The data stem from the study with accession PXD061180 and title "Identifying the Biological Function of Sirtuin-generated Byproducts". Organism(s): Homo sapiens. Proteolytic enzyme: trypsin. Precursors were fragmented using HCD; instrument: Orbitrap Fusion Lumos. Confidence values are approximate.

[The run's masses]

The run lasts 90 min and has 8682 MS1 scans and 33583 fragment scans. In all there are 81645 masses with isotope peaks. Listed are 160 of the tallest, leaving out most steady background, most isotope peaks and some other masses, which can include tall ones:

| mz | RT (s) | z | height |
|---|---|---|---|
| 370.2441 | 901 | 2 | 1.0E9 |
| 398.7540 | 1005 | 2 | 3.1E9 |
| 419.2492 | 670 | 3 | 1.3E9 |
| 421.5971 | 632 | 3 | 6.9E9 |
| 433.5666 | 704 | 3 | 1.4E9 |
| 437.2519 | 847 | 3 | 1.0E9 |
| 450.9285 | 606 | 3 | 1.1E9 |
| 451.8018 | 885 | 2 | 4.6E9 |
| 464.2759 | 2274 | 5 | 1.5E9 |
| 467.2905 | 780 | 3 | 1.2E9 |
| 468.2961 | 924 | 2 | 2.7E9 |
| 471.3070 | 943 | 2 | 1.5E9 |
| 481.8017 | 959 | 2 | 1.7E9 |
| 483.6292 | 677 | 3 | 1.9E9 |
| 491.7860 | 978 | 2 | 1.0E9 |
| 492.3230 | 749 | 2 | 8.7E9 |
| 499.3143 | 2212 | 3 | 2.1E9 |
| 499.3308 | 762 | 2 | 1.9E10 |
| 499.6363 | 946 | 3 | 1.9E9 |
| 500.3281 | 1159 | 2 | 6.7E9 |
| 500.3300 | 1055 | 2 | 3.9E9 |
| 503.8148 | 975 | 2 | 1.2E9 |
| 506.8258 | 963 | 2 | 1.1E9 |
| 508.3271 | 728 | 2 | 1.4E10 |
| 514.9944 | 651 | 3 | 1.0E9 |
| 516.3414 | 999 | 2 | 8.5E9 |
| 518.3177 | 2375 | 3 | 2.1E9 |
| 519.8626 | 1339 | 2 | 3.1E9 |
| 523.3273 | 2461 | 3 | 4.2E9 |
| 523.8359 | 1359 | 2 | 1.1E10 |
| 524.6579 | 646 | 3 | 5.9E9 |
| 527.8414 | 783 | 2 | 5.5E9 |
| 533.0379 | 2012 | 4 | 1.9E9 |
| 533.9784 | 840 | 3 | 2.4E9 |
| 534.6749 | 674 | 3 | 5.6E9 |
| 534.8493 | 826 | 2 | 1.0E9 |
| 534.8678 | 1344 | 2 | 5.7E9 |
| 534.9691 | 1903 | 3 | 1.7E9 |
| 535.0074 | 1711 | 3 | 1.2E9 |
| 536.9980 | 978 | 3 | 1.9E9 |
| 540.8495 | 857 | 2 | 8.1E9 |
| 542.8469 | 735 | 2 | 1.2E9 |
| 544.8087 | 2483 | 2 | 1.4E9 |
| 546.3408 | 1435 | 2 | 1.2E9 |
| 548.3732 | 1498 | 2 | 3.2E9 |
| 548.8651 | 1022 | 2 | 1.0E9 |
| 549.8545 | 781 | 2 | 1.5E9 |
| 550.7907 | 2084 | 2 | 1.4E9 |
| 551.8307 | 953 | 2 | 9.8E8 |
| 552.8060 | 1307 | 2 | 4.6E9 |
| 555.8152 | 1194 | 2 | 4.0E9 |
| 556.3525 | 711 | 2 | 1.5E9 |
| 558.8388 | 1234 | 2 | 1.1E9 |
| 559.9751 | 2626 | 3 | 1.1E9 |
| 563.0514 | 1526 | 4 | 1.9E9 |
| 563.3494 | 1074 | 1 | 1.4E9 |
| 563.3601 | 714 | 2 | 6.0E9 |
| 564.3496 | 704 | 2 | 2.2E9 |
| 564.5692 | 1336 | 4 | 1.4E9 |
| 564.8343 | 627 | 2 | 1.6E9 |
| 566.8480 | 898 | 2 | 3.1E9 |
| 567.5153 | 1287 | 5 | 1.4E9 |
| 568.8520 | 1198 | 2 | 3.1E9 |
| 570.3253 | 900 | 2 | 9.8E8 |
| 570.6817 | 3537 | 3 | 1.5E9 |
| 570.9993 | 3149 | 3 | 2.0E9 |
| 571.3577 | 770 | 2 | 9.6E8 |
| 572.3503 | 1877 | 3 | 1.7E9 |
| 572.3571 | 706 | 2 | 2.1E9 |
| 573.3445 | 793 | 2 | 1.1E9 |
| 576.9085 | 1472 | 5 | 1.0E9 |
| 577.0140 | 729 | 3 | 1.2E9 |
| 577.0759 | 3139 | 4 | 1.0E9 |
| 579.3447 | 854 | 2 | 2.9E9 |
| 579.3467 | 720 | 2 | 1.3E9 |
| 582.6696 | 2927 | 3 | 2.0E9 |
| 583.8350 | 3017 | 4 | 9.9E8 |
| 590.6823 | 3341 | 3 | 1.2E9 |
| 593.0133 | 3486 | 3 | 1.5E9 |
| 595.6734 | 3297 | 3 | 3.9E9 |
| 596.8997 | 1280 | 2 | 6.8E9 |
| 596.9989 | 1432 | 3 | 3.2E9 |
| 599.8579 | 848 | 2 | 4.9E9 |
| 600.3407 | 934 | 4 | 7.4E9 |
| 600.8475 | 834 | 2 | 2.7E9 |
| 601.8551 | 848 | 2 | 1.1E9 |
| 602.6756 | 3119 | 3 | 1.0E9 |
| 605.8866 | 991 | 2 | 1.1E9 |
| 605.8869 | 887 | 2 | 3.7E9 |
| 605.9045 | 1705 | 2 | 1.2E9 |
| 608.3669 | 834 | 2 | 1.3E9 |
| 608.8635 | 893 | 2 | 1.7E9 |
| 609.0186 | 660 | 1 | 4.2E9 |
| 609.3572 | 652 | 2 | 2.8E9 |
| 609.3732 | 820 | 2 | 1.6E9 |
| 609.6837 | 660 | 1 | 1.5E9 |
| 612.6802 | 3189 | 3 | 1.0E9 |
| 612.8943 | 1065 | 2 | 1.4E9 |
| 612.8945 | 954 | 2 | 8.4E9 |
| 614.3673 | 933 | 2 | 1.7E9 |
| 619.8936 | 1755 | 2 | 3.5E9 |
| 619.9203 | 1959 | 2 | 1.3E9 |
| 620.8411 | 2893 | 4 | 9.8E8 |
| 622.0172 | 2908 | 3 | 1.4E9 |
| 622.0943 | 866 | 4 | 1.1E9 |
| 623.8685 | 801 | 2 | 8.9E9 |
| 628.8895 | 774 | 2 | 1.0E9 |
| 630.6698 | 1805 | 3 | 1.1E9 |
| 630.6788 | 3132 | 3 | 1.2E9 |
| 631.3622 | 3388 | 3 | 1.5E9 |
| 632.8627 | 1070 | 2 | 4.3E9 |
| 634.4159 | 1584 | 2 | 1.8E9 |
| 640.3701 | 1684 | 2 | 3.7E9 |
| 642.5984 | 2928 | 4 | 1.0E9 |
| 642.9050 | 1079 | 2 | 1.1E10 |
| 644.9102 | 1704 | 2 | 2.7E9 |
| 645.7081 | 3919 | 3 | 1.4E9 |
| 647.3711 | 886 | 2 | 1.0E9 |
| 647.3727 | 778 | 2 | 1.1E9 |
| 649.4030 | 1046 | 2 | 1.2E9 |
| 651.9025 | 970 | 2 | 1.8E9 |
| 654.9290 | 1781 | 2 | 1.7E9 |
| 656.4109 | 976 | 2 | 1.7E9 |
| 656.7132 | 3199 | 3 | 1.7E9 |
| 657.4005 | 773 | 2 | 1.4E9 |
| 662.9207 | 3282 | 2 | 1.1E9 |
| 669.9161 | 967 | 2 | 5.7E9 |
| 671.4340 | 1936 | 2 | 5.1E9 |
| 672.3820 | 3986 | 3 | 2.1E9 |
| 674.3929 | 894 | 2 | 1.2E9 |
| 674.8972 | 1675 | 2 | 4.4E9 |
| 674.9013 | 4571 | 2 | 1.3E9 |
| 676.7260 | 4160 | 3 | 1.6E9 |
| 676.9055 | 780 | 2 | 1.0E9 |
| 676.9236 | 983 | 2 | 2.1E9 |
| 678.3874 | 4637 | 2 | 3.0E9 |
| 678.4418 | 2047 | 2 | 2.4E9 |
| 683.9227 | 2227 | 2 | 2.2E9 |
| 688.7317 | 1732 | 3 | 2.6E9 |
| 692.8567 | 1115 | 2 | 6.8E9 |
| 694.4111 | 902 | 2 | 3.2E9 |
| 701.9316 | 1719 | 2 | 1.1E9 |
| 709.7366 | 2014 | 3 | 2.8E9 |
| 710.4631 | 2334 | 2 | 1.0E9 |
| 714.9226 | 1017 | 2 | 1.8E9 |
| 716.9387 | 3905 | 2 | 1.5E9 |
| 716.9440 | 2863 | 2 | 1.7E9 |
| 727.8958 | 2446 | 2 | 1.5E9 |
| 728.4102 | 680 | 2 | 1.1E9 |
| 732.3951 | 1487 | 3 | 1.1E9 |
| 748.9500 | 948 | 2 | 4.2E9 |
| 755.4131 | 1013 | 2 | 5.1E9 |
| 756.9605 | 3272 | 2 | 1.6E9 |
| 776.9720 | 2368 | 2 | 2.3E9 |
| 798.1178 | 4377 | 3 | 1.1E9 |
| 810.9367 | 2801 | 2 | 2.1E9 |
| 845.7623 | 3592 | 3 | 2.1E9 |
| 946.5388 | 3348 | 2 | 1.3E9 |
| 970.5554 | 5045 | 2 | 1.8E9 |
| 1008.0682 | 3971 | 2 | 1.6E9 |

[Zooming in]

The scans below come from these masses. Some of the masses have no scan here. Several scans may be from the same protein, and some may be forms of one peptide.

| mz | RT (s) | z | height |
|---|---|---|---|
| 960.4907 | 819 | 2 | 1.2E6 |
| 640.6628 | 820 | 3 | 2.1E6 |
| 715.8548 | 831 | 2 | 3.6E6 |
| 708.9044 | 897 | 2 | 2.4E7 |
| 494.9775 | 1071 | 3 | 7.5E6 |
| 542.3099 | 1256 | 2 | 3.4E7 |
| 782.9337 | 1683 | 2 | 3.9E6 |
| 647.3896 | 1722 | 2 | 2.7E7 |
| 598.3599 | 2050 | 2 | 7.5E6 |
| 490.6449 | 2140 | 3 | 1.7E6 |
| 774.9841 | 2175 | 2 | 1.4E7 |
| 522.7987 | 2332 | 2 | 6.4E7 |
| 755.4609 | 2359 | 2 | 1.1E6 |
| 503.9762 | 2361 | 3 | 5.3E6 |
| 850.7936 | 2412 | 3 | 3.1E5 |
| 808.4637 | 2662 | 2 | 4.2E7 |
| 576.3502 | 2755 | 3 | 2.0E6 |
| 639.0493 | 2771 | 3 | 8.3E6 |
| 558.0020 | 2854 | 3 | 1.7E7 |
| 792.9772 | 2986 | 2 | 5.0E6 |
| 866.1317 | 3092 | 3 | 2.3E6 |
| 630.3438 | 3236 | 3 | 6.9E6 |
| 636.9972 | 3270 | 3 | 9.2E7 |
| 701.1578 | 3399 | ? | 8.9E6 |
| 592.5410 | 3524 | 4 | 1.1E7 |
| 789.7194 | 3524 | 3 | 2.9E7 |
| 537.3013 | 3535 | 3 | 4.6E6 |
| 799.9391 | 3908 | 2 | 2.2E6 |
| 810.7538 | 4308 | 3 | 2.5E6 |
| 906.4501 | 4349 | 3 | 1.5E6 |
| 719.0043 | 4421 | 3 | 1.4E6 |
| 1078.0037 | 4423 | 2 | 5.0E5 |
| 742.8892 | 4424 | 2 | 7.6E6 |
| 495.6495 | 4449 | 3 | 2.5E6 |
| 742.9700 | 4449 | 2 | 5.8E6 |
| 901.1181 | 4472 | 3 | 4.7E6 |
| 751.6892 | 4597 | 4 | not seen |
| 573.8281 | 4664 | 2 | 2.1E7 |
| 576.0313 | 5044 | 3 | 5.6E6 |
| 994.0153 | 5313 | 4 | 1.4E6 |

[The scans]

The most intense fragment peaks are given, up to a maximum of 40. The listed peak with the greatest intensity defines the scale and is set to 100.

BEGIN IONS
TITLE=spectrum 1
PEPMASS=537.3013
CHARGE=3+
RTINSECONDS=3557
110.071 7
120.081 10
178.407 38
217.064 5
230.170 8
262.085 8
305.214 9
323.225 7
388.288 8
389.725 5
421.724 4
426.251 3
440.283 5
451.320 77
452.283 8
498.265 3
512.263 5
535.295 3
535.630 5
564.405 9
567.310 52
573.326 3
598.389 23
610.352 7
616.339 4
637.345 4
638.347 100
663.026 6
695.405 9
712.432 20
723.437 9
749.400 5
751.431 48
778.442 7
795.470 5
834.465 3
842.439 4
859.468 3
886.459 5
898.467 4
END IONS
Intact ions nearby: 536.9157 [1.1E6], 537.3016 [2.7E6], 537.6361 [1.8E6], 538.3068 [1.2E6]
Marked peaks: 451.320: y1, 598.389: y2, 712.432: y3, 859.468: y4, 452.283: b1, 567.310: b2, 638.347: b3, 751.431: b4, 898.467: b5, 695.405: y3-17, 795.470: y4-64, 842.439: y4-17, 421.724: y4-17^2, 834.465: b5-64, 610.352: a3, 723.437: a4, 262.085: internal-M[Oxidation]N, 120.081: immonium F, 305.214: whole tag
Peptide call: [TMTpro]-FDAIM[Oxidation]NFK[TMTpro], almost certain, 99%
Protein: Elongation factor 2 (EEF2, P13639)

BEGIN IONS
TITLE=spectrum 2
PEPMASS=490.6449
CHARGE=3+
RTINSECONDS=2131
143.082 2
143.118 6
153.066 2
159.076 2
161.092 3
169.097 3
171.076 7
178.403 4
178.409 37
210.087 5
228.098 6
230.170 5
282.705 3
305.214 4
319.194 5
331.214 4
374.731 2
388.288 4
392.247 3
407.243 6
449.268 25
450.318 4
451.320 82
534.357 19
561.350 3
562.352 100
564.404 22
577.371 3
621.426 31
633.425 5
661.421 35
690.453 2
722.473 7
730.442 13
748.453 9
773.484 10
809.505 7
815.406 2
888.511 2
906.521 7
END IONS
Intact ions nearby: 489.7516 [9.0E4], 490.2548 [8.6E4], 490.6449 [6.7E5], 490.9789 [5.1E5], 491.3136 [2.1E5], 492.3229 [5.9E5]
Marked peaks: 451.320: y1, 564.404: y2, 282.705: y2^2, 621.426: y3, 722.473: y4, 809.505: y5, 392.247: b1, 449.268: b2, 562.352: b3, 661.421: b4, 748.453: b5, 906.521: b7, 730.442: b5-18, 888.511: b7-18, 534.357: a3, 633.425: a4, 159.076: internal-TG, 305.214: whole tag
Peptide call: [TMTpro]-SGLVSTGLK[TMTpro], almost certain, 99%
Protein: Elongation factor 2 (EEF2, P13639)

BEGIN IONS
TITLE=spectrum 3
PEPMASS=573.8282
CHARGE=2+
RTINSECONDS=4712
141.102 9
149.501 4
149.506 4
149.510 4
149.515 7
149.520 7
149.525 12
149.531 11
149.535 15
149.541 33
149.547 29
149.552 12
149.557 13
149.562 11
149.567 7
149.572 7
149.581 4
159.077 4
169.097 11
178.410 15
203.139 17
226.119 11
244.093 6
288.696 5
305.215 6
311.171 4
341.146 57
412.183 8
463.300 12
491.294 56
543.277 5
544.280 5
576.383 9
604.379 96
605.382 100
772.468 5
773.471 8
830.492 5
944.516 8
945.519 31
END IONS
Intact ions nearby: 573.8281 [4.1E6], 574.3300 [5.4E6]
Marked peaks: 203.139: y2, 543.277: y6, 491.294: b1, 604.379: b2, 772.468: b4, 944.516: b6, 463.300: a1, 576.383: a2, 226.119: internal-PAG, 244.093: internal-AGD, 341.146: internal-PAGD, 412.183: internal-PAGDA, 305.215: whole tag
Peptide call: [TMTpro]-WLPAGDAL, highly likely, 95%
Protein: Elongation factor 2 (EEF2, P13639)

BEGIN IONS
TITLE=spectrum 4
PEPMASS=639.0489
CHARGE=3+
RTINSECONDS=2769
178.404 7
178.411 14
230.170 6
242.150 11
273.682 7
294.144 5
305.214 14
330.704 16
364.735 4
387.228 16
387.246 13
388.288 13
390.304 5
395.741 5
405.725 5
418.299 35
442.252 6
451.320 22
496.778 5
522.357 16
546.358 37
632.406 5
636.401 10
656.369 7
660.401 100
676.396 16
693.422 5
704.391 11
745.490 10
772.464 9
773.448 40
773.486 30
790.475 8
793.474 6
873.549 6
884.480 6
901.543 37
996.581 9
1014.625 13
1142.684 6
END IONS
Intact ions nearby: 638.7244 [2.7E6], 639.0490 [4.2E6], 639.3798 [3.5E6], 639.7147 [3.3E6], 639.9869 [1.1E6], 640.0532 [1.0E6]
Marked peaks: none made
Peptide call: none found

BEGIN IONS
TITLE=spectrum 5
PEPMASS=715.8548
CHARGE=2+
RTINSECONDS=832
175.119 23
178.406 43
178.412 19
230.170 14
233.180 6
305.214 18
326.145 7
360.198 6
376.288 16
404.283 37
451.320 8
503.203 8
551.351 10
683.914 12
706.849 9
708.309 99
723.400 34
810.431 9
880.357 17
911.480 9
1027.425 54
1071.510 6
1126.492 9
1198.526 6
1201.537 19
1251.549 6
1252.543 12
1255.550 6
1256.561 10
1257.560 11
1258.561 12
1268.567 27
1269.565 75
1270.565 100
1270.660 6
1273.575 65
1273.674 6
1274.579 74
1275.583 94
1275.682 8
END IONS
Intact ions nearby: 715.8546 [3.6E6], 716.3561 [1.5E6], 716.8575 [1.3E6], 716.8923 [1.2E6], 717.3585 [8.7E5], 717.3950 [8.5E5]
Marked peaks: 175.119: y1, 360.198: y3, 708.309: y6, 880.357: y8, 1027.425: y9, 404.283: b1, 551.351: b2, 723.400: b4, 810.431: b5, 911.480: b6, 1071.510: b7, 503.203: y4-17, 376.288: a1, 706.849: p-18^2, 305.214: whole tag
Peptide call: [TMTpro]-VFGDSTC[Carbamidomethyl]GQR, almost certain, 99%
Protein: Sterol carrier protein 2 (SCP2, P22307)

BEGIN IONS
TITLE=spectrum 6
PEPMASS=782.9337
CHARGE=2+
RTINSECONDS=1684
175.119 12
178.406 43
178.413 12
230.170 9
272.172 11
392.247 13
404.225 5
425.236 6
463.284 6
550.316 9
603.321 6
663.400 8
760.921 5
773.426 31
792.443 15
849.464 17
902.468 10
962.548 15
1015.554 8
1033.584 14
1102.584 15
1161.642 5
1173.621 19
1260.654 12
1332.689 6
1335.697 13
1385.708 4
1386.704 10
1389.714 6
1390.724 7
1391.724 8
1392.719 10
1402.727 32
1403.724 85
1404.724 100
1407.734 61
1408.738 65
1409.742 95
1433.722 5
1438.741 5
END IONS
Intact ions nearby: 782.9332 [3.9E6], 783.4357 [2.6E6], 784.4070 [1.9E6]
Marked peaks: 175.119: y1, 404.225: y4, 603.321: y6, 773.426: y8, 902.468: y9, 1015.554: y10, 1102.584: y11, 1173.621: y12, 392.247: b1, 463.284: b2, 550.316: b3, 663.400: b4, 792.443: b5, 849.464: b6, 962.548: b7, 1033.584: b8, 1161.642: b9
Peptide call: [TMTpro]-SASLEGLAQTAGR, almost certain, 99%
Protein: Transmembrane protein 237 (TMEM237, Q96Q45)

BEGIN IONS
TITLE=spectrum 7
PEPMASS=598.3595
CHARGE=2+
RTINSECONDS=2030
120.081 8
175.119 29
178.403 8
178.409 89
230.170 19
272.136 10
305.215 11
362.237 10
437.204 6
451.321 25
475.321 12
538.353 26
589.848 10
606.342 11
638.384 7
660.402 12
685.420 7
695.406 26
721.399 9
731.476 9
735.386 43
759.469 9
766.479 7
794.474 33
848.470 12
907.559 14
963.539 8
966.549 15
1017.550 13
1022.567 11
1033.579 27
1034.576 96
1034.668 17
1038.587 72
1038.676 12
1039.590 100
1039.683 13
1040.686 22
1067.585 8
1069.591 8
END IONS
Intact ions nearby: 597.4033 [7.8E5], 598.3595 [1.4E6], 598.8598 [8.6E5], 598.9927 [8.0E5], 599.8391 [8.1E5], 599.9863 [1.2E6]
Marked peaks: 175.119: y1, 721.399: y6, 362.237: b1, 475.321: b2, 638.384: b3, 695.406: b4, 794.474: b5, 907.559: b6, 272.136: y2-17, 766.479: a5, 589.848: p-17^2, 305.215: whole tag
Peptide call: [TMTpro]-GIYGVLNR, almost certain, 99%
Protein: Elongation factor 2 (EEF2, P13639)

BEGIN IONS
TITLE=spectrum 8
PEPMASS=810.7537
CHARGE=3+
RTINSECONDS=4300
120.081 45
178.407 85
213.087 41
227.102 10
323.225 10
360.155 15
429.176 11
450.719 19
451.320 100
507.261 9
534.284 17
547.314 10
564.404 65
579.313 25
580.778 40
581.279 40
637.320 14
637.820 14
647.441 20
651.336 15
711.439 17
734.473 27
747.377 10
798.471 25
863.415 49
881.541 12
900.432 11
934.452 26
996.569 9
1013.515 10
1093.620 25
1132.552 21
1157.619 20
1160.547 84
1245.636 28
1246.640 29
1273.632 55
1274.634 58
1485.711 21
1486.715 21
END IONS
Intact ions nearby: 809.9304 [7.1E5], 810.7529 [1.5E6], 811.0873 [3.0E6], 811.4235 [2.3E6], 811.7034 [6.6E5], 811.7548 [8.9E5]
Marked peaks: 451.320: y1, 564.404: y2, 711.439: y3, 798.471: y4, 1157.619: y7, 579.313: y7^2, 651.336: b5, 863.415: b7, 934.452: b8, 1160.547: b10, 580.778: b10^2, 1273.632: b11, 637.320: b11^2, 1485.711: b13, 647.441: y3-64, 734.473: y4-64, 881.541: y5-64, 996.569: y6-64, 1093.620: y7-64, 547.314: y7-64^2, 1132.552: a10, 1245.636: a11, 213.087: internal-PD, 227.102: internal-PE, 360.155: internal-PDF, 120.081: immonium F, 581.279: b10^2 isotope, 637.820: b11^2 isotope, 1246.640: a11 isotope, 1274.634: b11 isotope, 1486.715: b13 isotope
Peptide call: [Acetyl]-AFPHRPDAPELPDFSM[Oxidation]LK[TMTpro], almost certain, 99%
Protein: Vacuolar protein sorting-associated protein 33B (VPS33B, Q9H267)

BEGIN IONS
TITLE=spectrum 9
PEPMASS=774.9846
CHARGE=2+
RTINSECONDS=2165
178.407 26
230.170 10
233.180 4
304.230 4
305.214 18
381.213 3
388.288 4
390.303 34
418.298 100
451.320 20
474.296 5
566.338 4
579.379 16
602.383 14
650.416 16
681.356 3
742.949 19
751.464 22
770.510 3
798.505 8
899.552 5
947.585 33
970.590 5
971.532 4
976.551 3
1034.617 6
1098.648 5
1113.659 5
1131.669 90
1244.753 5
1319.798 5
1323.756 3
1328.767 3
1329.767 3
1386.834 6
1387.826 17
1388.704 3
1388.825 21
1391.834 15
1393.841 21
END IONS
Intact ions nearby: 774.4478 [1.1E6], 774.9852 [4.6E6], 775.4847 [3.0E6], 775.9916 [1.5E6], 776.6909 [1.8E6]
Marked peaks: 451.320: y1, 579.379: y2, 650.416: y3, 751.464: y4, 947.585: y6, 474.296: y6^2, 1034.617: y7, 1131.669: y8, 566.338: y8^2, 418.298: b1, 602.383: b3, 798.505: b5, 899.552: b6, 970.590: b7, 1098.648: b8, 1113.659: y8-18, 390.303: a1, 770.510: a5, 381.213: internal-PSPV, 305.214: whole tag
Peptide call: [TMTpro]-LPSPVTAQK[TMTpro], almost certain, 99%
Protein: Elongation factor 2 (EEF2, P13639)

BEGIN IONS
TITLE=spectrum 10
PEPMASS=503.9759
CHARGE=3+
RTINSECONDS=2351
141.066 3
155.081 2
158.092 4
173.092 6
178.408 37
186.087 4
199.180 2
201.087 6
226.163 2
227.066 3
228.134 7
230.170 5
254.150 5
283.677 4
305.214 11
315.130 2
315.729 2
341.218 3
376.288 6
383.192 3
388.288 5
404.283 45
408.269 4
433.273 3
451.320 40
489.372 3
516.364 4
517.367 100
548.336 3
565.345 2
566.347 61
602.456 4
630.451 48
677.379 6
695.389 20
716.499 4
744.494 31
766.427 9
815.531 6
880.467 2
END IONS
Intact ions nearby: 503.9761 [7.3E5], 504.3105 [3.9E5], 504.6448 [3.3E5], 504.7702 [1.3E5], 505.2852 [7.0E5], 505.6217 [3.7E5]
Marked peaks: 451.320: y1, 226.163: y1^2, 566.347: y2, 283.677: y2^2, 695.389: y3, 766.427: y4, 880.467: y5, 404.283: b1, 517.367: b2, 630.451: b3, 744.494: b4, 815.531: b5, 548.336: y2-18, 677.379: y3-18, 376.288: a1, 489.372: a2, 602.456: a3, 716.499: a4, 158.092: internal-NA-28, 173.092: internal-AE-28, 186.087: internal-NA, 201.087: internal-AE, 228.134: internal-LN, 315.130: internal-NAE, 341.218: internal-LLN, 305.214: whole tag
Peptide call: [TMTpro]-VLLNAEDK[TMTpro], almost certain, 99%
Protein: Vacuolar protein sorting-associated protein 33B (VPS33B, Q9H267)

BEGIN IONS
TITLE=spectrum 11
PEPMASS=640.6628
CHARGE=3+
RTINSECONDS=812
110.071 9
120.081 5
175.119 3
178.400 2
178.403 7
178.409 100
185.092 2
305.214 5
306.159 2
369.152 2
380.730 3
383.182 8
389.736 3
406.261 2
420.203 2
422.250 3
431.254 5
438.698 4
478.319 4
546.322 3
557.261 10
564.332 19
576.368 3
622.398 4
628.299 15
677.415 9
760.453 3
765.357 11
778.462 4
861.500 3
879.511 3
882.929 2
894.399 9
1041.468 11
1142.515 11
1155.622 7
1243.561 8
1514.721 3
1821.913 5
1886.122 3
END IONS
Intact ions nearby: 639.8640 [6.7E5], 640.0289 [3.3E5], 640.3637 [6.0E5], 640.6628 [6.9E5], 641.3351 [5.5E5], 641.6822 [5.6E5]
Marked peaks: 175.119: y1, 306.159: y2, 420.203: y3, 557.261: y4, 628.299: y5, 765.357: y6, 383.182: y6^2, 894.399: y7, 1041.468: y8, 1142.515: y9, 1243.561: y10, 1514.721: y13, 406.261: b1, 564.332: b3, 677.415: b4, 778.462: b5, 879.511: b6, 1155.622: b8, 438.698: y7-18^2, 546.322: b3-18, 760.453: b5-18, 861.500: b6-18, 110.071: immonium H, 120.081: immonium F, 305.214: whole tag
Peptide call: [TMTpro]-TGTITTFEHAHNMR, almost certain, 99%
Protein: Elongation factor 2 (EEF2, P13639)

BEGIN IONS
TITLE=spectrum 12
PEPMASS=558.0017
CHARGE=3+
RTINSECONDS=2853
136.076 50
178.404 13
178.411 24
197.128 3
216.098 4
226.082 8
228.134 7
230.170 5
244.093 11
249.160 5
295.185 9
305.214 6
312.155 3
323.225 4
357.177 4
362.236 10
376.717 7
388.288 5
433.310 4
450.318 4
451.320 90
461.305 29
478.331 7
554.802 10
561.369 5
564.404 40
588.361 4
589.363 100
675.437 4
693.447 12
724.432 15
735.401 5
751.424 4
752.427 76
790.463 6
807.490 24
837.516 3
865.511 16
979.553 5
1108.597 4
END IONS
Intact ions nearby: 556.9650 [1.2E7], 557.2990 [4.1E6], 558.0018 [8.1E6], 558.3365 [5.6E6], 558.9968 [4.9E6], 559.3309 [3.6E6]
Marked peaks: 451.320: y1, 564.404: y2, 693.447: y3, 807.490: y4, 362.236: b1, 461.305: b2, 589.363: b3, 752.427: b4, 865.511: b5, 979.553: b6, 1108.597: b7, 675.437: y3-18, 790.463: y4-17, 735.401: b4-17, 433.310: a2, 561.369: a3, 724.432: a4, 837.516: a5, 216.098: internal-NE-28, 226.082: internal-NE-18, 228.134: internal-VQ, 244.093: internal-NE, 357.177: internal-LNE, 136.076: immonium Y, 305.214: whole tag
Peptide call: [TMTpro]-GVQYLNEIK[TMTpro], almost certain, 99%
Protein: Elongation factor 2 (EEF2, P13639)

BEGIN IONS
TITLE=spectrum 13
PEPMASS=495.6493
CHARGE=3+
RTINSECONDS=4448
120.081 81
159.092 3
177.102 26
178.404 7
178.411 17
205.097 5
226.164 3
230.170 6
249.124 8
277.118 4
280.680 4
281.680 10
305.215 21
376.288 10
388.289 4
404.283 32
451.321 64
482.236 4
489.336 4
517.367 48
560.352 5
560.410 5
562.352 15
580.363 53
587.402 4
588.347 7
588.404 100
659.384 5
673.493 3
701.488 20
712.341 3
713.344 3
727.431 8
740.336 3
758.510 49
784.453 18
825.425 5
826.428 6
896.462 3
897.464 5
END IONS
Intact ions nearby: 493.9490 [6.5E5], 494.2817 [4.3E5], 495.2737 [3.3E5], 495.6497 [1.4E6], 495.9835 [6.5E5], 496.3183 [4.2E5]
Marked peaks: 451.321: y1, 226.164: y1^2, 580.363: y2, 727.431: y3, 784.453: y4, 404.283: b1, 517.367: b2, 588.404: b3, 701.488: b4, 758.510: b5, 562.352: y2-18, 281.680: y2-18^2, 376.288: a1, 560.410: a3, 673.493: a4, 177.102: internal-GF-28, 205.097: internal-GF, 249.124: internal-FE-28, 277.118: internal-FE, 120.081: immonium F, 305.215: whole tag
Peptide call: [TMTpro]-VLALGFEK[TMTpro], almost certain, 99%
Protein: Sterol carrier protein 2 (SCP2, P22307)

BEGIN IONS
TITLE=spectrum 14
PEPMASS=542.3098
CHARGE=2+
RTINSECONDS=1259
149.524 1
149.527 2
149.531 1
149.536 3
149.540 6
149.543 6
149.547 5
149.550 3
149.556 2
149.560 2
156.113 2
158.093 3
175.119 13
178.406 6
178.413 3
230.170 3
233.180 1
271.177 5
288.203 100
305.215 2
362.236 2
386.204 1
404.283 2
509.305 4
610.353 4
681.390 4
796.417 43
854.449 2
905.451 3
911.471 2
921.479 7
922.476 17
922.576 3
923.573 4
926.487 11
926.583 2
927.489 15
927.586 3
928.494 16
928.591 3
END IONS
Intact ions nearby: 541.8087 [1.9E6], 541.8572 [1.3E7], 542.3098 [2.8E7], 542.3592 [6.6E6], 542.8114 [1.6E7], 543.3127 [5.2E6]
Marked peaks: 175.119: y1, 288.203: y2, 362.236: b1, 509.305: b2, 610.353: b3, 681.390: b4, 796.417: b5, 158.093: y1-17, 271.177: y2-17, 386.204: y3-17, 305.215: whole tag
Peptide call: [TMTpro]-GFTADLR, almost certain, 99%
Protein: Elongation factor 2 (EEF2, P13639)

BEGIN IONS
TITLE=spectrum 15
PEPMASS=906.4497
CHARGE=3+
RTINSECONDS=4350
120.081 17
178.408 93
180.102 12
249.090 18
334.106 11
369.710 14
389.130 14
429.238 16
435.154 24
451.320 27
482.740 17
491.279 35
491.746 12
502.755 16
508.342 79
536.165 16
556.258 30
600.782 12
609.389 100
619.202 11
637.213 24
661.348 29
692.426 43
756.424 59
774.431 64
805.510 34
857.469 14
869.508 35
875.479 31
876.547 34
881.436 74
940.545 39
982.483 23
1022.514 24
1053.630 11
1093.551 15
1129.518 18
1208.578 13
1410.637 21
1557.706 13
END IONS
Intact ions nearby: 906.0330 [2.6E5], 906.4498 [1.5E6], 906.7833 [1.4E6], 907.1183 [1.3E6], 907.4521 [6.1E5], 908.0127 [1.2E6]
Marked peaks: 451.320: y1, 508.342: y2, 609.389: y3, 756.424: y4, 869.508: y5, 940.545: y6, 1053.630: y7, 491.279: b2, 1129.518: b7, 692.426: y4-64, 369.710: y4-18^2, 805.510: y5-64, 876.547: y6-64, 389.130: internal-ADSD, 120.081: immonium F
Peptide call: [TMTpro]-ADC[Carbamidomethyl]TITM[Dioxidation]ADSDFLALM[Oxidation]TGK[TMTpro], highly likely, 85%
Protein: Sterol carrier protein 2 (SCP2, P22307)

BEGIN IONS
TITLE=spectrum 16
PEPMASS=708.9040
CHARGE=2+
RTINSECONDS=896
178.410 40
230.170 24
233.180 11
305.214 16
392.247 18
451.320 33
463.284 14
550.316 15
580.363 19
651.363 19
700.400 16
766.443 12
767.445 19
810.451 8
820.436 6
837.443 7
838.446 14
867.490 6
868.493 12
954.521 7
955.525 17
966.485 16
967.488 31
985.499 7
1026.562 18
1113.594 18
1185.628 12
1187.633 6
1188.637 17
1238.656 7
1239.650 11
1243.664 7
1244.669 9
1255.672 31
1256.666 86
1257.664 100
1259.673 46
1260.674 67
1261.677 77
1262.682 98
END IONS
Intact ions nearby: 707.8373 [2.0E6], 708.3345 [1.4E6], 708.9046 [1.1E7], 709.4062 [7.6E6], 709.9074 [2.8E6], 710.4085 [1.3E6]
Marked peaks: 451.320: y1, 580.363: y2, 766.443: y3, 867.490: y4, 954.521: y5, 392.247: b1, 463.284: b2, 550.316: b3, 651.363: b4, 837.443: b5, 966.485: b6, 305.214: whole tag
Peptide call: [TMTpro]-SASTWEK[TMTpro], almost certain, 99%
Protein: Aminopeptidase B (RNPEP, Q9H4A4)

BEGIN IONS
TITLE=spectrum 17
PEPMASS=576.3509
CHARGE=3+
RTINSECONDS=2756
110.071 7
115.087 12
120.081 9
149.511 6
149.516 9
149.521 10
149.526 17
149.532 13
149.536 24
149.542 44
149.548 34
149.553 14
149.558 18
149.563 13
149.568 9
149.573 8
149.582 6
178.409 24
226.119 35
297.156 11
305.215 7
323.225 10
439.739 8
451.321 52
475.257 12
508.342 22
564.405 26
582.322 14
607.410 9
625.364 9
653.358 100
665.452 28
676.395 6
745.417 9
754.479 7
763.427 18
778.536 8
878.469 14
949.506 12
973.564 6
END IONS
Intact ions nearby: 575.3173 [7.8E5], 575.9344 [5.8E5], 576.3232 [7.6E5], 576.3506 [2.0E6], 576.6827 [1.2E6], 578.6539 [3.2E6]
Marked peaks: 451.321: y1, 564.405: y2, 665.452: y3, 778.536: y4, 582.322: b3, 653.358: b4, 878.469: b6, 949.506: b7, 625.364: a4, 226.119: internal-GAP, 297.156: internal-APQ, 305.215: whole tag
Peptide call: [TMTpro]-YGGAPQALTLK[TMTpro], almost certain, 99%
Protein: AP-2 complex subunit alpha-1 (AP2A1, O95782)

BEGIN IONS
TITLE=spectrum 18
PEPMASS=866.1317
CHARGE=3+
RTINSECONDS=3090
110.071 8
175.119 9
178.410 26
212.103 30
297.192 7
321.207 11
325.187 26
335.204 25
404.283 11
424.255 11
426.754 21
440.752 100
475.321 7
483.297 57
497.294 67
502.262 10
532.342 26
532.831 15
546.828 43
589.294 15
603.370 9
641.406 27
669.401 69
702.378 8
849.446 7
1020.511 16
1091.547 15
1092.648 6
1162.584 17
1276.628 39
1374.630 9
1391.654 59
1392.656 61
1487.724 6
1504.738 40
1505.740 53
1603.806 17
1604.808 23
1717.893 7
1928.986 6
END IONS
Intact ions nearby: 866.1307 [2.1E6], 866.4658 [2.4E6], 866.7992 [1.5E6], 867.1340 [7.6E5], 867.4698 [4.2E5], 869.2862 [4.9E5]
Marked peaks: 175.119: y1, 502.262: y4, 589.294: y5, 702.378: y6, 849.446: y7, 1020.511: y9, 1091.547: y10, 1162.584: y11, 1276.628: y12, 1391.654: y13, 1504.738: y14, 1603.806: y15, 404.283: b1, 475.321: b2, 532.342: b3, 669.401: b4, 335.204: b4^2, 440.752: b6^2, 497.294: b7^2, 1092.648: b8, 546.828: b8^2, 603.370: b9^2, 1374.630: y13-17, 1487.724: y14-17, 641.406: a4, 212.103: internal-PN, 325.187: internal-PNI, 424.255: internal-PNIV, 110.071: immonium H, 1392.656: y13 isotope, 1505.740: y14 isotope, 1604.808: y15 isotope
Peptide call: [TMTpro]-VAGHPNIVIN[Deamidated]NAAGNFISPTER, highly likely, 95%
Protein: 2,4-dienoyl-CoA reductase [(3E)-enoyl-CoA-producing], mitochondrial (DECR1, Q16698)

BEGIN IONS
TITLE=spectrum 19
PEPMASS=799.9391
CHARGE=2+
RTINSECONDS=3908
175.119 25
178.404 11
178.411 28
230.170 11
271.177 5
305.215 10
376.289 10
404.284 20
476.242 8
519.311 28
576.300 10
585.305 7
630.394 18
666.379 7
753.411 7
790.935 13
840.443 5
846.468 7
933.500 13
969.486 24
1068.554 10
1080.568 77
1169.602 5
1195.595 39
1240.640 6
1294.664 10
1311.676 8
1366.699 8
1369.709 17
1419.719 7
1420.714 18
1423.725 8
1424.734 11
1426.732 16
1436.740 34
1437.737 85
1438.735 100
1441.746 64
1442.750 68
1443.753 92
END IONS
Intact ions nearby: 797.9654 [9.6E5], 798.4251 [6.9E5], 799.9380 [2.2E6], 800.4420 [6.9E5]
Marked peaks: 175.119: y1, 630.394: y6, 846.468: y8, 933.500: y9, 1080.568: y10, 1195.595: y11, 404.284: b1, 519.311: b2, 666.379: b3, 753.411: b4, 840.443: b5, 969.486: b6, 1068.554: b7, 1169.602: b8, 1240.640: b9, 1311.676: b10, 271.177: y2-17, 376.289: a1, 790.935: p-18^2, 305.215: whole tag
Peptide call: [TMTpro]-VDFSSEVTAALR, almost certain, 99%
Protein: Elongation factor 2 (EEF2, P13639)

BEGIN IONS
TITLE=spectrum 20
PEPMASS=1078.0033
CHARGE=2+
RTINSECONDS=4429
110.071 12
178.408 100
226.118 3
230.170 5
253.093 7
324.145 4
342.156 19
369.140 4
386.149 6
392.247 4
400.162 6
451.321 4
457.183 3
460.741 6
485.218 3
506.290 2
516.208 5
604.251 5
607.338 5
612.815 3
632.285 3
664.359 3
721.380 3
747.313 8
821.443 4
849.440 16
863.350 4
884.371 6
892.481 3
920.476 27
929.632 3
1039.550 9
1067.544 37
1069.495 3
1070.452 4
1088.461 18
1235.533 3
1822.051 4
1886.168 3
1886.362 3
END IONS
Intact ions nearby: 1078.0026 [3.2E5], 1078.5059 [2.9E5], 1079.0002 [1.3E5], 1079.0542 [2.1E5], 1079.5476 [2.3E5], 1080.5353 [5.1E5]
Marked peaks: 342.156: y2, 457.183: y3, 604.251: y4, 863.350: y6, 1088.461: y8, 1235.533: y9, 392.247: b1, 506.290: b2, 607.338: b3, 664.359: b4, 721.380: b5, 849.440: b6, 920.476: b7, 1067.544: b8, 324.145: y2-18, 1070.452: y8-18, 821.443: a6, 892.481: a7, 1039.550: a8, 1069.495: p-17^2, 226.118: internal-PQ, 253.093: internal-DH, 386.149: internal-PQC[Carbamidomethyl], 400.162: internal-FDH, 485.218: internal-PQC[Carbamidomethyl]V, 632.285: internal-PQC[Carbamidomethyl]VF, 747.313: internal-PQC[Carbamidomethyl]VFD, 110.071: immonium H
Peptide call: [TMTpro]-SNTGGQAFPQC[Carbamidomethyl]VFDHW, almost certain, 99%
Protein: Elongation factor 2 (EEF2, P13639)

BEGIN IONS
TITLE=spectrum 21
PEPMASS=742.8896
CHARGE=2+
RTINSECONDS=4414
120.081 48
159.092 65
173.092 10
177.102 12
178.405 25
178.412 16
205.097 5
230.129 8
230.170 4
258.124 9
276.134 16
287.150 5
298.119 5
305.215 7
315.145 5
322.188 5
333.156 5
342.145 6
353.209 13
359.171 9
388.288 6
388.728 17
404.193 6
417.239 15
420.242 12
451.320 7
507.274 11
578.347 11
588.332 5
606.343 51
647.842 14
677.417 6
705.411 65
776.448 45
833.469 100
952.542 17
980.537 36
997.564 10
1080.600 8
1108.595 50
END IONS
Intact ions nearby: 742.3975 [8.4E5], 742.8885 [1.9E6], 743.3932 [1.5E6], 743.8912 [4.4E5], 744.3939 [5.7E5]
Marked peaks: 420.242: b1, 507.274: b2, 606.343: b3, 705.411: b4, 776.448: b5, 833.469: b6, 980.537: b7, 1108.595: b8, 173.092: y2-18, 359.171: y3-18, 588.332: b3-18, 578.347: a3, 677.417: a4, 952.542: a7, 1080.600: a8, 177.102: internal-GF-28, 205.097: internal-GF, 230.129: internal-WA-28, 258.124: internal-WA, 276.134: internal-FQ, 287.150: internal-QW-28, 315.145: internal-QW, 333.156: internal-GFQ, 404.193: internal-AGFQ, 120.081: immonium F, 159.092: immonium W, 305.215: whole tag
Peptide call: [TMTpro]-DSVVAGFQWAT, almost certain, 99%
Protein: Elongation factor 2 (EEF2, P13639)

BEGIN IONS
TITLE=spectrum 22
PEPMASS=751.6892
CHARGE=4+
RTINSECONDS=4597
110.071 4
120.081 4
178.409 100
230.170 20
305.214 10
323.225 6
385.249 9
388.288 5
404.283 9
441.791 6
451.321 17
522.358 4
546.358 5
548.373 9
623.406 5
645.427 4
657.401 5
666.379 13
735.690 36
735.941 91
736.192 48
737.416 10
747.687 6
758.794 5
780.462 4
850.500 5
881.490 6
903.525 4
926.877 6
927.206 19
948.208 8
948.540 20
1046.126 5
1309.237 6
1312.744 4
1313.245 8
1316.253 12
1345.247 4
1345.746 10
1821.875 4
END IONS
Marked peaks: 451.321: y1, 522.358: y2, 623.406: y3, 881.490: y5, 657.401: y6^2, 404.283: b1, 666.379: b3, 737.416: b4, 850.500: b5, 735.690: p-64^4, 120.081: immonium F, 305.214: whole tag, 735.941: p-64^4 isotope, 736.192: p-64^4 2nd isotope
Peptide call: [TMTpro]-VFDAIM[Oxidation]NFK[TMTpro]K[TMTpro]EETAK[TMTpro], highly likely, 90%
Protein: Elongation factor 2 (EEF2, P13639)

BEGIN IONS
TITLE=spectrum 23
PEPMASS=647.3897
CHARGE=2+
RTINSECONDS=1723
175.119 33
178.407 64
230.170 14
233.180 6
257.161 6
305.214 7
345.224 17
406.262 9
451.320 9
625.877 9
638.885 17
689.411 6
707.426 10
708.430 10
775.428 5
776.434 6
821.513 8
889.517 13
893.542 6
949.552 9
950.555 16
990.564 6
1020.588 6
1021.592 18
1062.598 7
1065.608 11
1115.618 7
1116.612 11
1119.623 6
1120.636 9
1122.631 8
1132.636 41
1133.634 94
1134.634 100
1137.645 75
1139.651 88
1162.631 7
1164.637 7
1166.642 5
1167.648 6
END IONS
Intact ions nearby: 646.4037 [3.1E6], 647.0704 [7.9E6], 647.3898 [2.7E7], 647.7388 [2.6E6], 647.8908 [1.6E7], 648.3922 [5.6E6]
Marked peaks: 175.119: y1, 345.224: y3, 775.428: y7, 406.262: b1, 707.426: b4, 949.552: b6, 1020.588: b7, 257.161: y2-17, 689.411: b4-18, 305.214: whole tag
Peptide call: [TMTpro]-TISTLEAVR, almost certain, 99%
Protein: Protein CREG1 (CREG1, O75629)

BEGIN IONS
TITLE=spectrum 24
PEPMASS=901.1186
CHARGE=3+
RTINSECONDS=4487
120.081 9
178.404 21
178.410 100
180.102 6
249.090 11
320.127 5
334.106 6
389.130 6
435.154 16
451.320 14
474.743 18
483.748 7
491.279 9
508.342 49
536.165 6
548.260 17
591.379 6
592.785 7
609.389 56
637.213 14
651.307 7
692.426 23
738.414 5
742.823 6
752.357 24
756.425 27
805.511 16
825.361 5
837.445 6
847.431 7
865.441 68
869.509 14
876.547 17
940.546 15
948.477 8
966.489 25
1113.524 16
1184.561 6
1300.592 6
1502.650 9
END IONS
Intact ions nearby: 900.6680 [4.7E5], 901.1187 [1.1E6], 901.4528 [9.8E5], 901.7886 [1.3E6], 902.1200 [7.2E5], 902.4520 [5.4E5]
Against scan 15, this peptide measures about 15.99 Da lighter. Recurring here: that scan's b2, y1, y2, y3, y4, y5 and y6. Shifted by that mass: scan 15's b7 to 1113.524.
Marked peaks: 451.320: y1, 508.342: y2, 609.389: y3, 756.425: y4, 869.509: y5, 940.546: y6, 491.279: b2, 651.307: b3, 752.357: b4, 865.441: b5, 966.489: b6, 1113.524: b7, 1184.561: b8, 591.379: y3-18, 692.426: y4-64, 738.414: y4-18, 805.511: y5-64, 876.547: y6-64, 847.431: b5-18, 948.477: b6-18, 837.445: a5, 249.090: internal-TM[Oxidation], 320.127: internal-TM[Oxidation]A, 334.106: internal-M[Oxidation]AD, 389.130: internal-ADSD, 435.154: internal-TM[Oxidation]AD, 120.081: immonium F
Peptide call: [TMTpro]-ADC[Carbamidomethyl]TITM[Oxidation]ADSDFLALM[Oxidation]TGK[TMTpro], almost certain, 99%
Protein: Sterol carrier protein 2 (SCP2, P22307)

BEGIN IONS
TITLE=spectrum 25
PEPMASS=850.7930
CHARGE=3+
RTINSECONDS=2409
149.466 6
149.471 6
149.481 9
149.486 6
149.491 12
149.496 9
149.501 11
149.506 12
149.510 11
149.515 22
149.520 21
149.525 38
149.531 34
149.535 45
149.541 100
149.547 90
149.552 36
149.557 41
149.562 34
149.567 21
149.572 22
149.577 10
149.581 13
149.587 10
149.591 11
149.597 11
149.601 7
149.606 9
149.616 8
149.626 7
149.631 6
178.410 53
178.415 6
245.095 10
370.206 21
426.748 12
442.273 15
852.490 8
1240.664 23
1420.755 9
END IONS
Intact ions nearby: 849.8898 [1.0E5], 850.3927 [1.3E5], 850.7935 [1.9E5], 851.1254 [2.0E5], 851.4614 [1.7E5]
Marked peaks: 1240.664: y11, 442.273: b1, 370.206: b4^2, 852.490: b5, 426.748: b5^2, 1420.755: y13-64
Peptide call: [TMTpro]-HPEAILTPM[Oxidation]PEGLSQQQVVR, about even, 60%
Protein: Rho guanine nucleotide exchange factor 10 (ARHGEF10, O15013), if the peptide is right

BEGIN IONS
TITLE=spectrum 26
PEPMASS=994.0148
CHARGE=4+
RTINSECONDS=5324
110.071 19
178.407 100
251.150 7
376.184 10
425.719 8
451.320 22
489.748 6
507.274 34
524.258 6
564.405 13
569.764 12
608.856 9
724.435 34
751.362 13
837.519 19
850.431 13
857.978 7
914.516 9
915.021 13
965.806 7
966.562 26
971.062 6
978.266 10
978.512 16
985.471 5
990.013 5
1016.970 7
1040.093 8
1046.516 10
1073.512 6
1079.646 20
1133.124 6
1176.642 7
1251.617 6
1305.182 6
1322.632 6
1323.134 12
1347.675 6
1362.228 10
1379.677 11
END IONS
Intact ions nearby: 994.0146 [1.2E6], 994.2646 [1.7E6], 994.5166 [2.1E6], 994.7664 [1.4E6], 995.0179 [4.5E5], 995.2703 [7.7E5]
Marked peaks: 451.320: y1, 564.405: y2, 724.435: y3, 837.519: y4, 966.562: y5, 1079.646: y6, 608.856: y7^2, 857.978: y13^2, 914.516: y14^2, 971.062: y15^2, 1305.182: y21^2, 507.274: b2, 751.362: b4, 850.431: b5, 1016.970: b15^2, 1073.512: b16^2, 1322.632: b22^2, 251.150: internal-HI, 110.071: immonium H, 915.021: y14^2 isotope, 1323.134: b22^2 isotope
Peptide call: [TMTpro]-SDPM[Oxidation]VQC[Carbamidomethyl]IIEESGEHIIAGAGELHLEIC[Carbamidomethyl]LK[TMTpro], almost certain, 99%
Protein: Elongation factor 2 (EEF2, P13639)

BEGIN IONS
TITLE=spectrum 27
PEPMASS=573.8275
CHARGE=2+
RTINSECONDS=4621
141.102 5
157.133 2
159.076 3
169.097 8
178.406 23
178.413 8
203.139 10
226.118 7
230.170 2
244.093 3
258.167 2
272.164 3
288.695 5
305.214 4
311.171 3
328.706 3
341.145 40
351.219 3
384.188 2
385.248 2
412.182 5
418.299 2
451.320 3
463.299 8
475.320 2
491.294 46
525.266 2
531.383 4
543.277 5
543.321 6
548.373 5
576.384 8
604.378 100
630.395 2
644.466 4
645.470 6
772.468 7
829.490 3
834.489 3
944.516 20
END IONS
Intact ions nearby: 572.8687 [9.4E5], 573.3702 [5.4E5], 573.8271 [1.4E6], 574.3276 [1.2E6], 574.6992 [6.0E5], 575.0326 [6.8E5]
Same precursor as scan 3, but 2 min earlier. Shared peaks include that scan's b1, b2, b4, b6, y2 and y6.
Marked peaks: 203.139: y2, 543.277: y6, 491.294: b1, 604.378: b2, 772.468: b4, 829.490: b5, 944.516: b6, 525.266: y6-18, 463.299: a1, 576.384: a2, 141.102: internal-PA-28, 169.097: internal-PA, 226.118: internal-PAG, 244.093: internal-AGD, 341.145: internal-PAGD, 412.182: internal-PAGDA, 305.214: whole tag
Peptide call: [TMTpro]-WLPAGDAL, almost certain, 98%
Protein: Elongation factor 2 (EEF2, P13639)

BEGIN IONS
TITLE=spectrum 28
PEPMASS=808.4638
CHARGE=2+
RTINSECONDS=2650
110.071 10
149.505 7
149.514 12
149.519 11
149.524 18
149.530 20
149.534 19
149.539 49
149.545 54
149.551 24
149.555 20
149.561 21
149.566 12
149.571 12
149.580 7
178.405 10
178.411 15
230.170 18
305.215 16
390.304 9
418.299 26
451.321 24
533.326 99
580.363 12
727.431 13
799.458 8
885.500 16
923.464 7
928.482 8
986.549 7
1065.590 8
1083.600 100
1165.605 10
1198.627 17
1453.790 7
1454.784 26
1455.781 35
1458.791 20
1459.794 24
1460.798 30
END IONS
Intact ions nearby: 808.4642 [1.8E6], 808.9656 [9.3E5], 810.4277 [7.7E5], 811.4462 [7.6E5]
Marked peaks: 451.321: y1, 580.363: y2, 727.431: y3, 885.500: y5, 986.549: y6, 1083.600: y7, 1198.627: y8, 418.299: b1, 533.326: b2, 1165.605: b8, 1065.590: y7-18, 390.304: a1, 799.458: p-18^2, 305.215: whole tag
Peptide call: [TMTpro]-LDPTGTFEK[TMTpro], almost certain, 99%
Protein: 2,4-dienoyl-CoA reductase [(3E)-enoyl-CoA-producing], mitochondrial (DECR1, Q16698)

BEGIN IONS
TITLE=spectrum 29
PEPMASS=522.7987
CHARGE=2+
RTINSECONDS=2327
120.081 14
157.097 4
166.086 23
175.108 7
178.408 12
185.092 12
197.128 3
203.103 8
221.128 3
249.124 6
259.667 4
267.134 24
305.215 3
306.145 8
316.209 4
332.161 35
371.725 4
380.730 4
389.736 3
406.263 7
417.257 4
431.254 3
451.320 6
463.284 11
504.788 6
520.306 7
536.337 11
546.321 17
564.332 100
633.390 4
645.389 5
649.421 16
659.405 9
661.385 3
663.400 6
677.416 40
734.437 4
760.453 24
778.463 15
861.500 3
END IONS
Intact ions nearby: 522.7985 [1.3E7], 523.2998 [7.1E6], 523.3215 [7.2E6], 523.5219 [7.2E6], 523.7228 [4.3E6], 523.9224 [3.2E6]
Against scan 11, this peptide measures about 875.38 Da lighter. Shared peaks include scan 11's b1, b3, b4 and b5. Moved by the same mass: scan 11's y8 to 166.086 (y1 here), y9 to 267.134 (y2 here).
Marked peaks: 166.086: y1, 267.134: y2, 406.263: b1, 463.284: b2, 564.332: b3, 677.416: b4, 778.463: b5, 249.124: y2-18, 546.321: b3-18, 659.405: b4-18, 760.453: b5-18, 861.500: b6-18, 536.337: a3, 649.421: a4, 175.108: internal-TT-28, 185.092: internal-TT-18, 203.103: internal-TT, 120.081: immonium F, 305.215: whole tag
Peptide call: [TMTpro]-TGTITTF, almost certain, 99%
Protein: Elongation factor 2 (EEF2, P13639)

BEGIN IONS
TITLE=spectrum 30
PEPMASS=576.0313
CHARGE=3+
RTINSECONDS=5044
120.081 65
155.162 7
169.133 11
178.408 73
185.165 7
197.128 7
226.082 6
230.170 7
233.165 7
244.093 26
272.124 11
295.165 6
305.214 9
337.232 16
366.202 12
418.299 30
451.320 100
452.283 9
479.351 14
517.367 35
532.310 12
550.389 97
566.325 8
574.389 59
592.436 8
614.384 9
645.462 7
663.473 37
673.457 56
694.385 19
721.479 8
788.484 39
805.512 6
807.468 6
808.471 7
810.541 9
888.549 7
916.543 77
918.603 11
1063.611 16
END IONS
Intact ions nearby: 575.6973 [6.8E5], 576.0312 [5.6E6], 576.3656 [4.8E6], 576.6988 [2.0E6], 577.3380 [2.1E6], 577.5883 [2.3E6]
Marked peaks: 451.320: y1, 550.389: y2, 663.473: y3, 810.541: y4, 418.299: b1, 517.367: b2, 574.389: b3, 673.457: b4, 788.484: b5, 916.543: b6, 1063.611: b7, 645.462: y3-18, 888.549: a6, 244.093: internal-DQ, 272.124: internal-GVD, 120.081: immonium F, 305.214: whole tag
Peptide call: [TMTpro]-LVGVDQFLVK[TMTpro], almost certain, 99%
Protein: Elongation factor 2 (EEF2, P13639)

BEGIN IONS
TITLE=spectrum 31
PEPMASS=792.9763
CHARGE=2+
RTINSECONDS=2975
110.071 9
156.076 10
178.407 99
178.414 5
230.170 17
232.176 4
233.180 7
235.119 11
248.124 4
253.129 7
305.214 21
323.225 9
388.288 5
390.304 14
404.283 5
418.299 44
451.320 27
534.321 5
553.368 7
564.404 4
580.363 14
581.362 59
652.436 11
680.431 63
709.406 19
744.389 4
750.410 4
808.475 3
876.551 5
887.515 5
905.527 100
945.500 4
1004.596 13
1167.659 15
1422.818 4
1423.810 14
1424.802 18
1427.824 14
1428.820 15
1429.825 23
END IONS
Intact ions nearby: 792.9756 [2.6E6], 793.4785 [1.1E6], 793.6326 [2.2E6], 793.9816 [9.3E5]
Marked peaks: 451.320: y1, 580.363: y2, 709.406: y3, 808.475: y4, 905.527: y5, 1004.596: y6, 1167.659: y7, 418.299: b1, 581.362: b2, 680.431: b3, 876.551: b5, 887.515: y5-18, 390.304: a1, 553.368: a2, 652.436: a3, 305.214: whole tag
Peptide call: [TMTpro]-LYVPVEEK[TMTpro], almost certain, 99%
Protein: Rho guanine nucleotide exchange factor 10 (ARHGEF10, O15013)

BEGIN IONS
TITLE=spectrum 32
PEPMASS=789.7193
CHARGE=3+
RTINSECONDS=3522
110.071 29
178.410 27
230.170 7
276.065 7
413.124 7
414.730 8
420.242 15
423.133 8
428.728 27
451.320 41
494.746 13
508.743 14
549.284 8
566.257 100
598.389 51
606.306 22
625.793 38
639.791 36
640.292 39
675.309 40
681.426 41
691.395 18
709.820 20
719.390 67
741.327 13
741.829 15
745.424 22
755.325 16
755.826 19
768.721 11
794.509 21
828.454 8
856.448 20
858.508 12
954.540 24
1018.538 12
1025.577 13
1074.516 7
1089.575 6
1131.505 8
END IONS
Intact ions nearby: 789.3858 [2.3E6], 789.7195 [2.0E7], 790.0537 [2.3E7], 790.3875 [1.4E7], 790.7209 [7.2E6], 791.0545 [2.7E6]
Marked peaks: 451.320: y1, 598.389: y2, 745.424: y3, 858.508: y4, 1018.538: y5, 1089.575: y6, 420.242: b1, 549.284: b2, 606.306: b3, 719.390: b4, 856.448: b5, 428.728: b5^2, 508.743: b6^2, 1131.505: b7, 566.257: b7^2, 639.791: b8^2, 675.309: b9^2, 755.325: b10^2, 681.426: y3-64, 794.509: y4-64, 954.540: y5-64, 1025.577: y6-64, 691.395: a4, 828.454: a5, 276.065: internal-C[Carbamidomethyl]D, 413.124: internal-HC[Carbamidomethyl]D, 423.133: internal-C[Carbamidomethyl]DF, 110.071: immonium H, 640.292: b8^2 isotope, 755.826: b10^2 isotope
Peptide call: [TMTpro]-DEGLHC[Carbamidomethyl]DFAC[Carbamidomethyl]LM[Oxidation]FK[TMTpro], almost certain, 99%
Protein: Ribonucleoside-diphosphate reductase subunit M2 (RRM2, P31350)

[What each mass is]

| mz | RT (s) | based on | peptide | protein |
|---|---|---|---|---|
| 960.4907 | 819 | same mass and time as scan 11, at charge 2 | [TMTpro]-TGTITTFEHAHNMR | EEF2 |
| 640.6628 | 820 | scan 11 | [TMTpro]-TGTITTFEHAHNMR | EEF2 |
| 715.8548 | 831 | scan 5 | [TMTpro]-VFGDSTC[Carbamidomethyl]GQR | SCP2 |
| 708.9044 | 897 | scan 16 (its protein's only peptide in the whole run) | [TMTpro]-SASTWEK[TMTpro] | RNPEP (rests on one peptide) |
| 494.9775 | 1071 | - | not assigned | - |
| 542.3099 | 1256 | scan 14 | [TMTpro]-GFTADLR | EEF2 |
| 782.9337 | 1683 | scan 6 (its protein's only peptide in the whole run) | [TMTpro]-SASLEGLAQTAGR | TMEM237 (rests on one peptide) |
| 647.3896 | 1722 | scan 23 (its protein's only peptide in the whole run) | [TMTpro]-TISTLEAVR | CREG1 (rests on one peptide) |
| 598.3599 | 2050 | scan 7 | [TMTpro]-GIYGVLNR | EEF2 |
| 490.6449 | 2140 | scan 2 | [TMTpro]-SGLVSTGLK[TMTpro] | EEF2 |
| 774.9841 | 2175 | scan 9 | [TMTpro]-LPSPVTAQK[TMTpro] | EEF2 |
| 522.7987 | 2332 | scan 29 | [TMTpro]-TGTITTF | EEF2 |
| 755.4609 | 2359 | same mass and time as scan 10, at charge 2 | [TMTpro]-VLLNAEDK[TMTpro] | VPS33B |
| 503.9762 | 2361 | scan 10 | [TMTpro]-VLLNAEDK[TMTpro] | VPS33B |
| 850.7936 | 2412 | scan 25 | [TMTpro]-HPEAILTPM[Oxidation]PEGLSQQQVVR (uncertain) | ARHGEF10, if the peptide is right |
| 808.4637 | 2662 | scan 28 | [TMTpro]-LDPTGTFEK[TMTpro] | DECR1 |
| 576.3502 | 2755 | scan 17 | [TMTpro]-YGGAPQALTLK[TMTpro] | AP2A1 |
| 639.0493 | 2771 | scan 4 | not assigned | - |
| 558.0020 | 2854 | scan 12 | [TMTpro]-GVQYLNEIK[TMTpro] | EEF2 |
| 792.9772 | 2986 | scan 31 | [TMTpro]-LYVPVEEK[TMTpro] | ARHGEF10 |
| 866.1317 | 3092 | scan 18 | [TMTpro]-VAGHPNIVIN[Deamidated]NAAGNFISPTER | DECR1 |
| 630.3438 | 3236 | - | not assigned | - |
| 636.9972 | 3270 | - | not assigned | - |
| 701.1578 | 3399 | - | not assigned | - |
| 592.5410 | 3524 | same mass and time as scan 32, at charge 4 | [TMTpro]-DEGLHC[Carbamidomethyl]DFAC[Carbamidomethyl]LM[Oxidation]FK[TMTpro] | RRM2 |
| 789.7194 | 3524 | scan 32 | [TMTpro]-DEGLHC[Carbamidomethyl]DFAC[Carbamidomethyl]LM[Oxidation]FK[TMTpro] | RRM2 |
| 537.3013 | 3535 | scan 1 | [TMTpro]-FDAIM[Oxidation]NFK[TMTpro] | EEF2 |
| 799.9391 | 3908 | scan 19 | [TMTpro]-VDFSSEVTAALR | EEF2 |
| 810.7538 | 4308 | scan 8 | [Acetyl]-AFPHRPDAPELPDFSM[Oxidation]LK[TMTpro] | VPS33B |
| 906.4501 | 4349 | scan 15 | [TMTpro]-ADC[Carbamidomethyl]TITM[Dioxidation]ADSDFLALM[Oxidation]TGK[TMTpro] | SCP2 |
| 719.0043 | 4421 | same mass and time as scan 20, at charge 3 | [TMTpro]-SNTGGQAFPQC[Carbamidomethyl]VFDHW | EEF2 |
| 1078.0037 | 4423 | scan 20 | [TMTpro]-SNTGGQAFPQC[Carbamidomethyl]VFDHW | EEF2 |
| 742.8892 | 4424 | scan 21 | [TMTpro]-DSVVAGFQWAT | EEF2 |
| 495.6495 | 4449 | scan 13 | [TMTpro]-VLALGFEK[TMTpro] | SCP2 |
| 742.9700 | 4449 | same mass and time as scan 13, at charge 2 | [TMTpro]-VLALGFEK[TMTpro] | SCP2 |
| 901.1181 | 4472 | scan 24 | [TMTpro]-ADC[Carbamidomethyl]TITM[Oxidation]ADSDFLALM[Oxidation]TGK[TMTpro] | SCP2 |
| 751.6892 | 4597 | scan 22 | [TMTpro]-VFDAIM[Oxidation]NFK[TMTpro]K[TMTpro]EETAK[TMTpro] | EEF2 |
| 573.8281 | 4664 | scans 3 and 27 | [TMTpro]-WLPAGDAL | EEF2 |
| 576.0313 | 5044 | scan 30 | [TMTpro]-LVGVDQFLVK[TMTpro] | EEF2 |
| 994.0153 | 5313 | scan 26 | [TMTpro]-SDPM[Oxidation]VQC[Carbamidomethyl]IIEESGEHIIAGAGELHLEIC[Carbamidomethyl]LK[TMTpro] | EEF2 |

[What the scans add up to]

- Scans 1, 2, 3, 7, 9, 11, 12, 14, 19, 20, 21, 22, 26, 27, 29 and 30: 15 peptides of Elongation factor 2 (EEF2, P13639). These scans cover residues 109-120, 300-314, 343-350, 358-366, 418-426, 472-495, 530-559, 668-687, 758-765 and 795-817 of its 858 residues.
- Scans 5, 13, 15 and 24: 3 peptides of Sterol carrier protein 2 (SCP2, P22307). These scans cover residues 65-74, 116-123 and 493-511 of its 547 residues.
- Scans 8 and 10: 2 peptides of Vacuolar protein sorting-associated protein 33B (VPS33B, Q9H267). These scans cover residues 2-19 and 277-284 of its 617 residues.
- Scans 18 and 28: 2 peptides of 2,4-dienoyl-CoA reductase [(3E)-enoyl-CoA-producing], mitochondrial (DECR1, Q16698). These scans cover residues 134-155 and 252-260 of its 335 residues.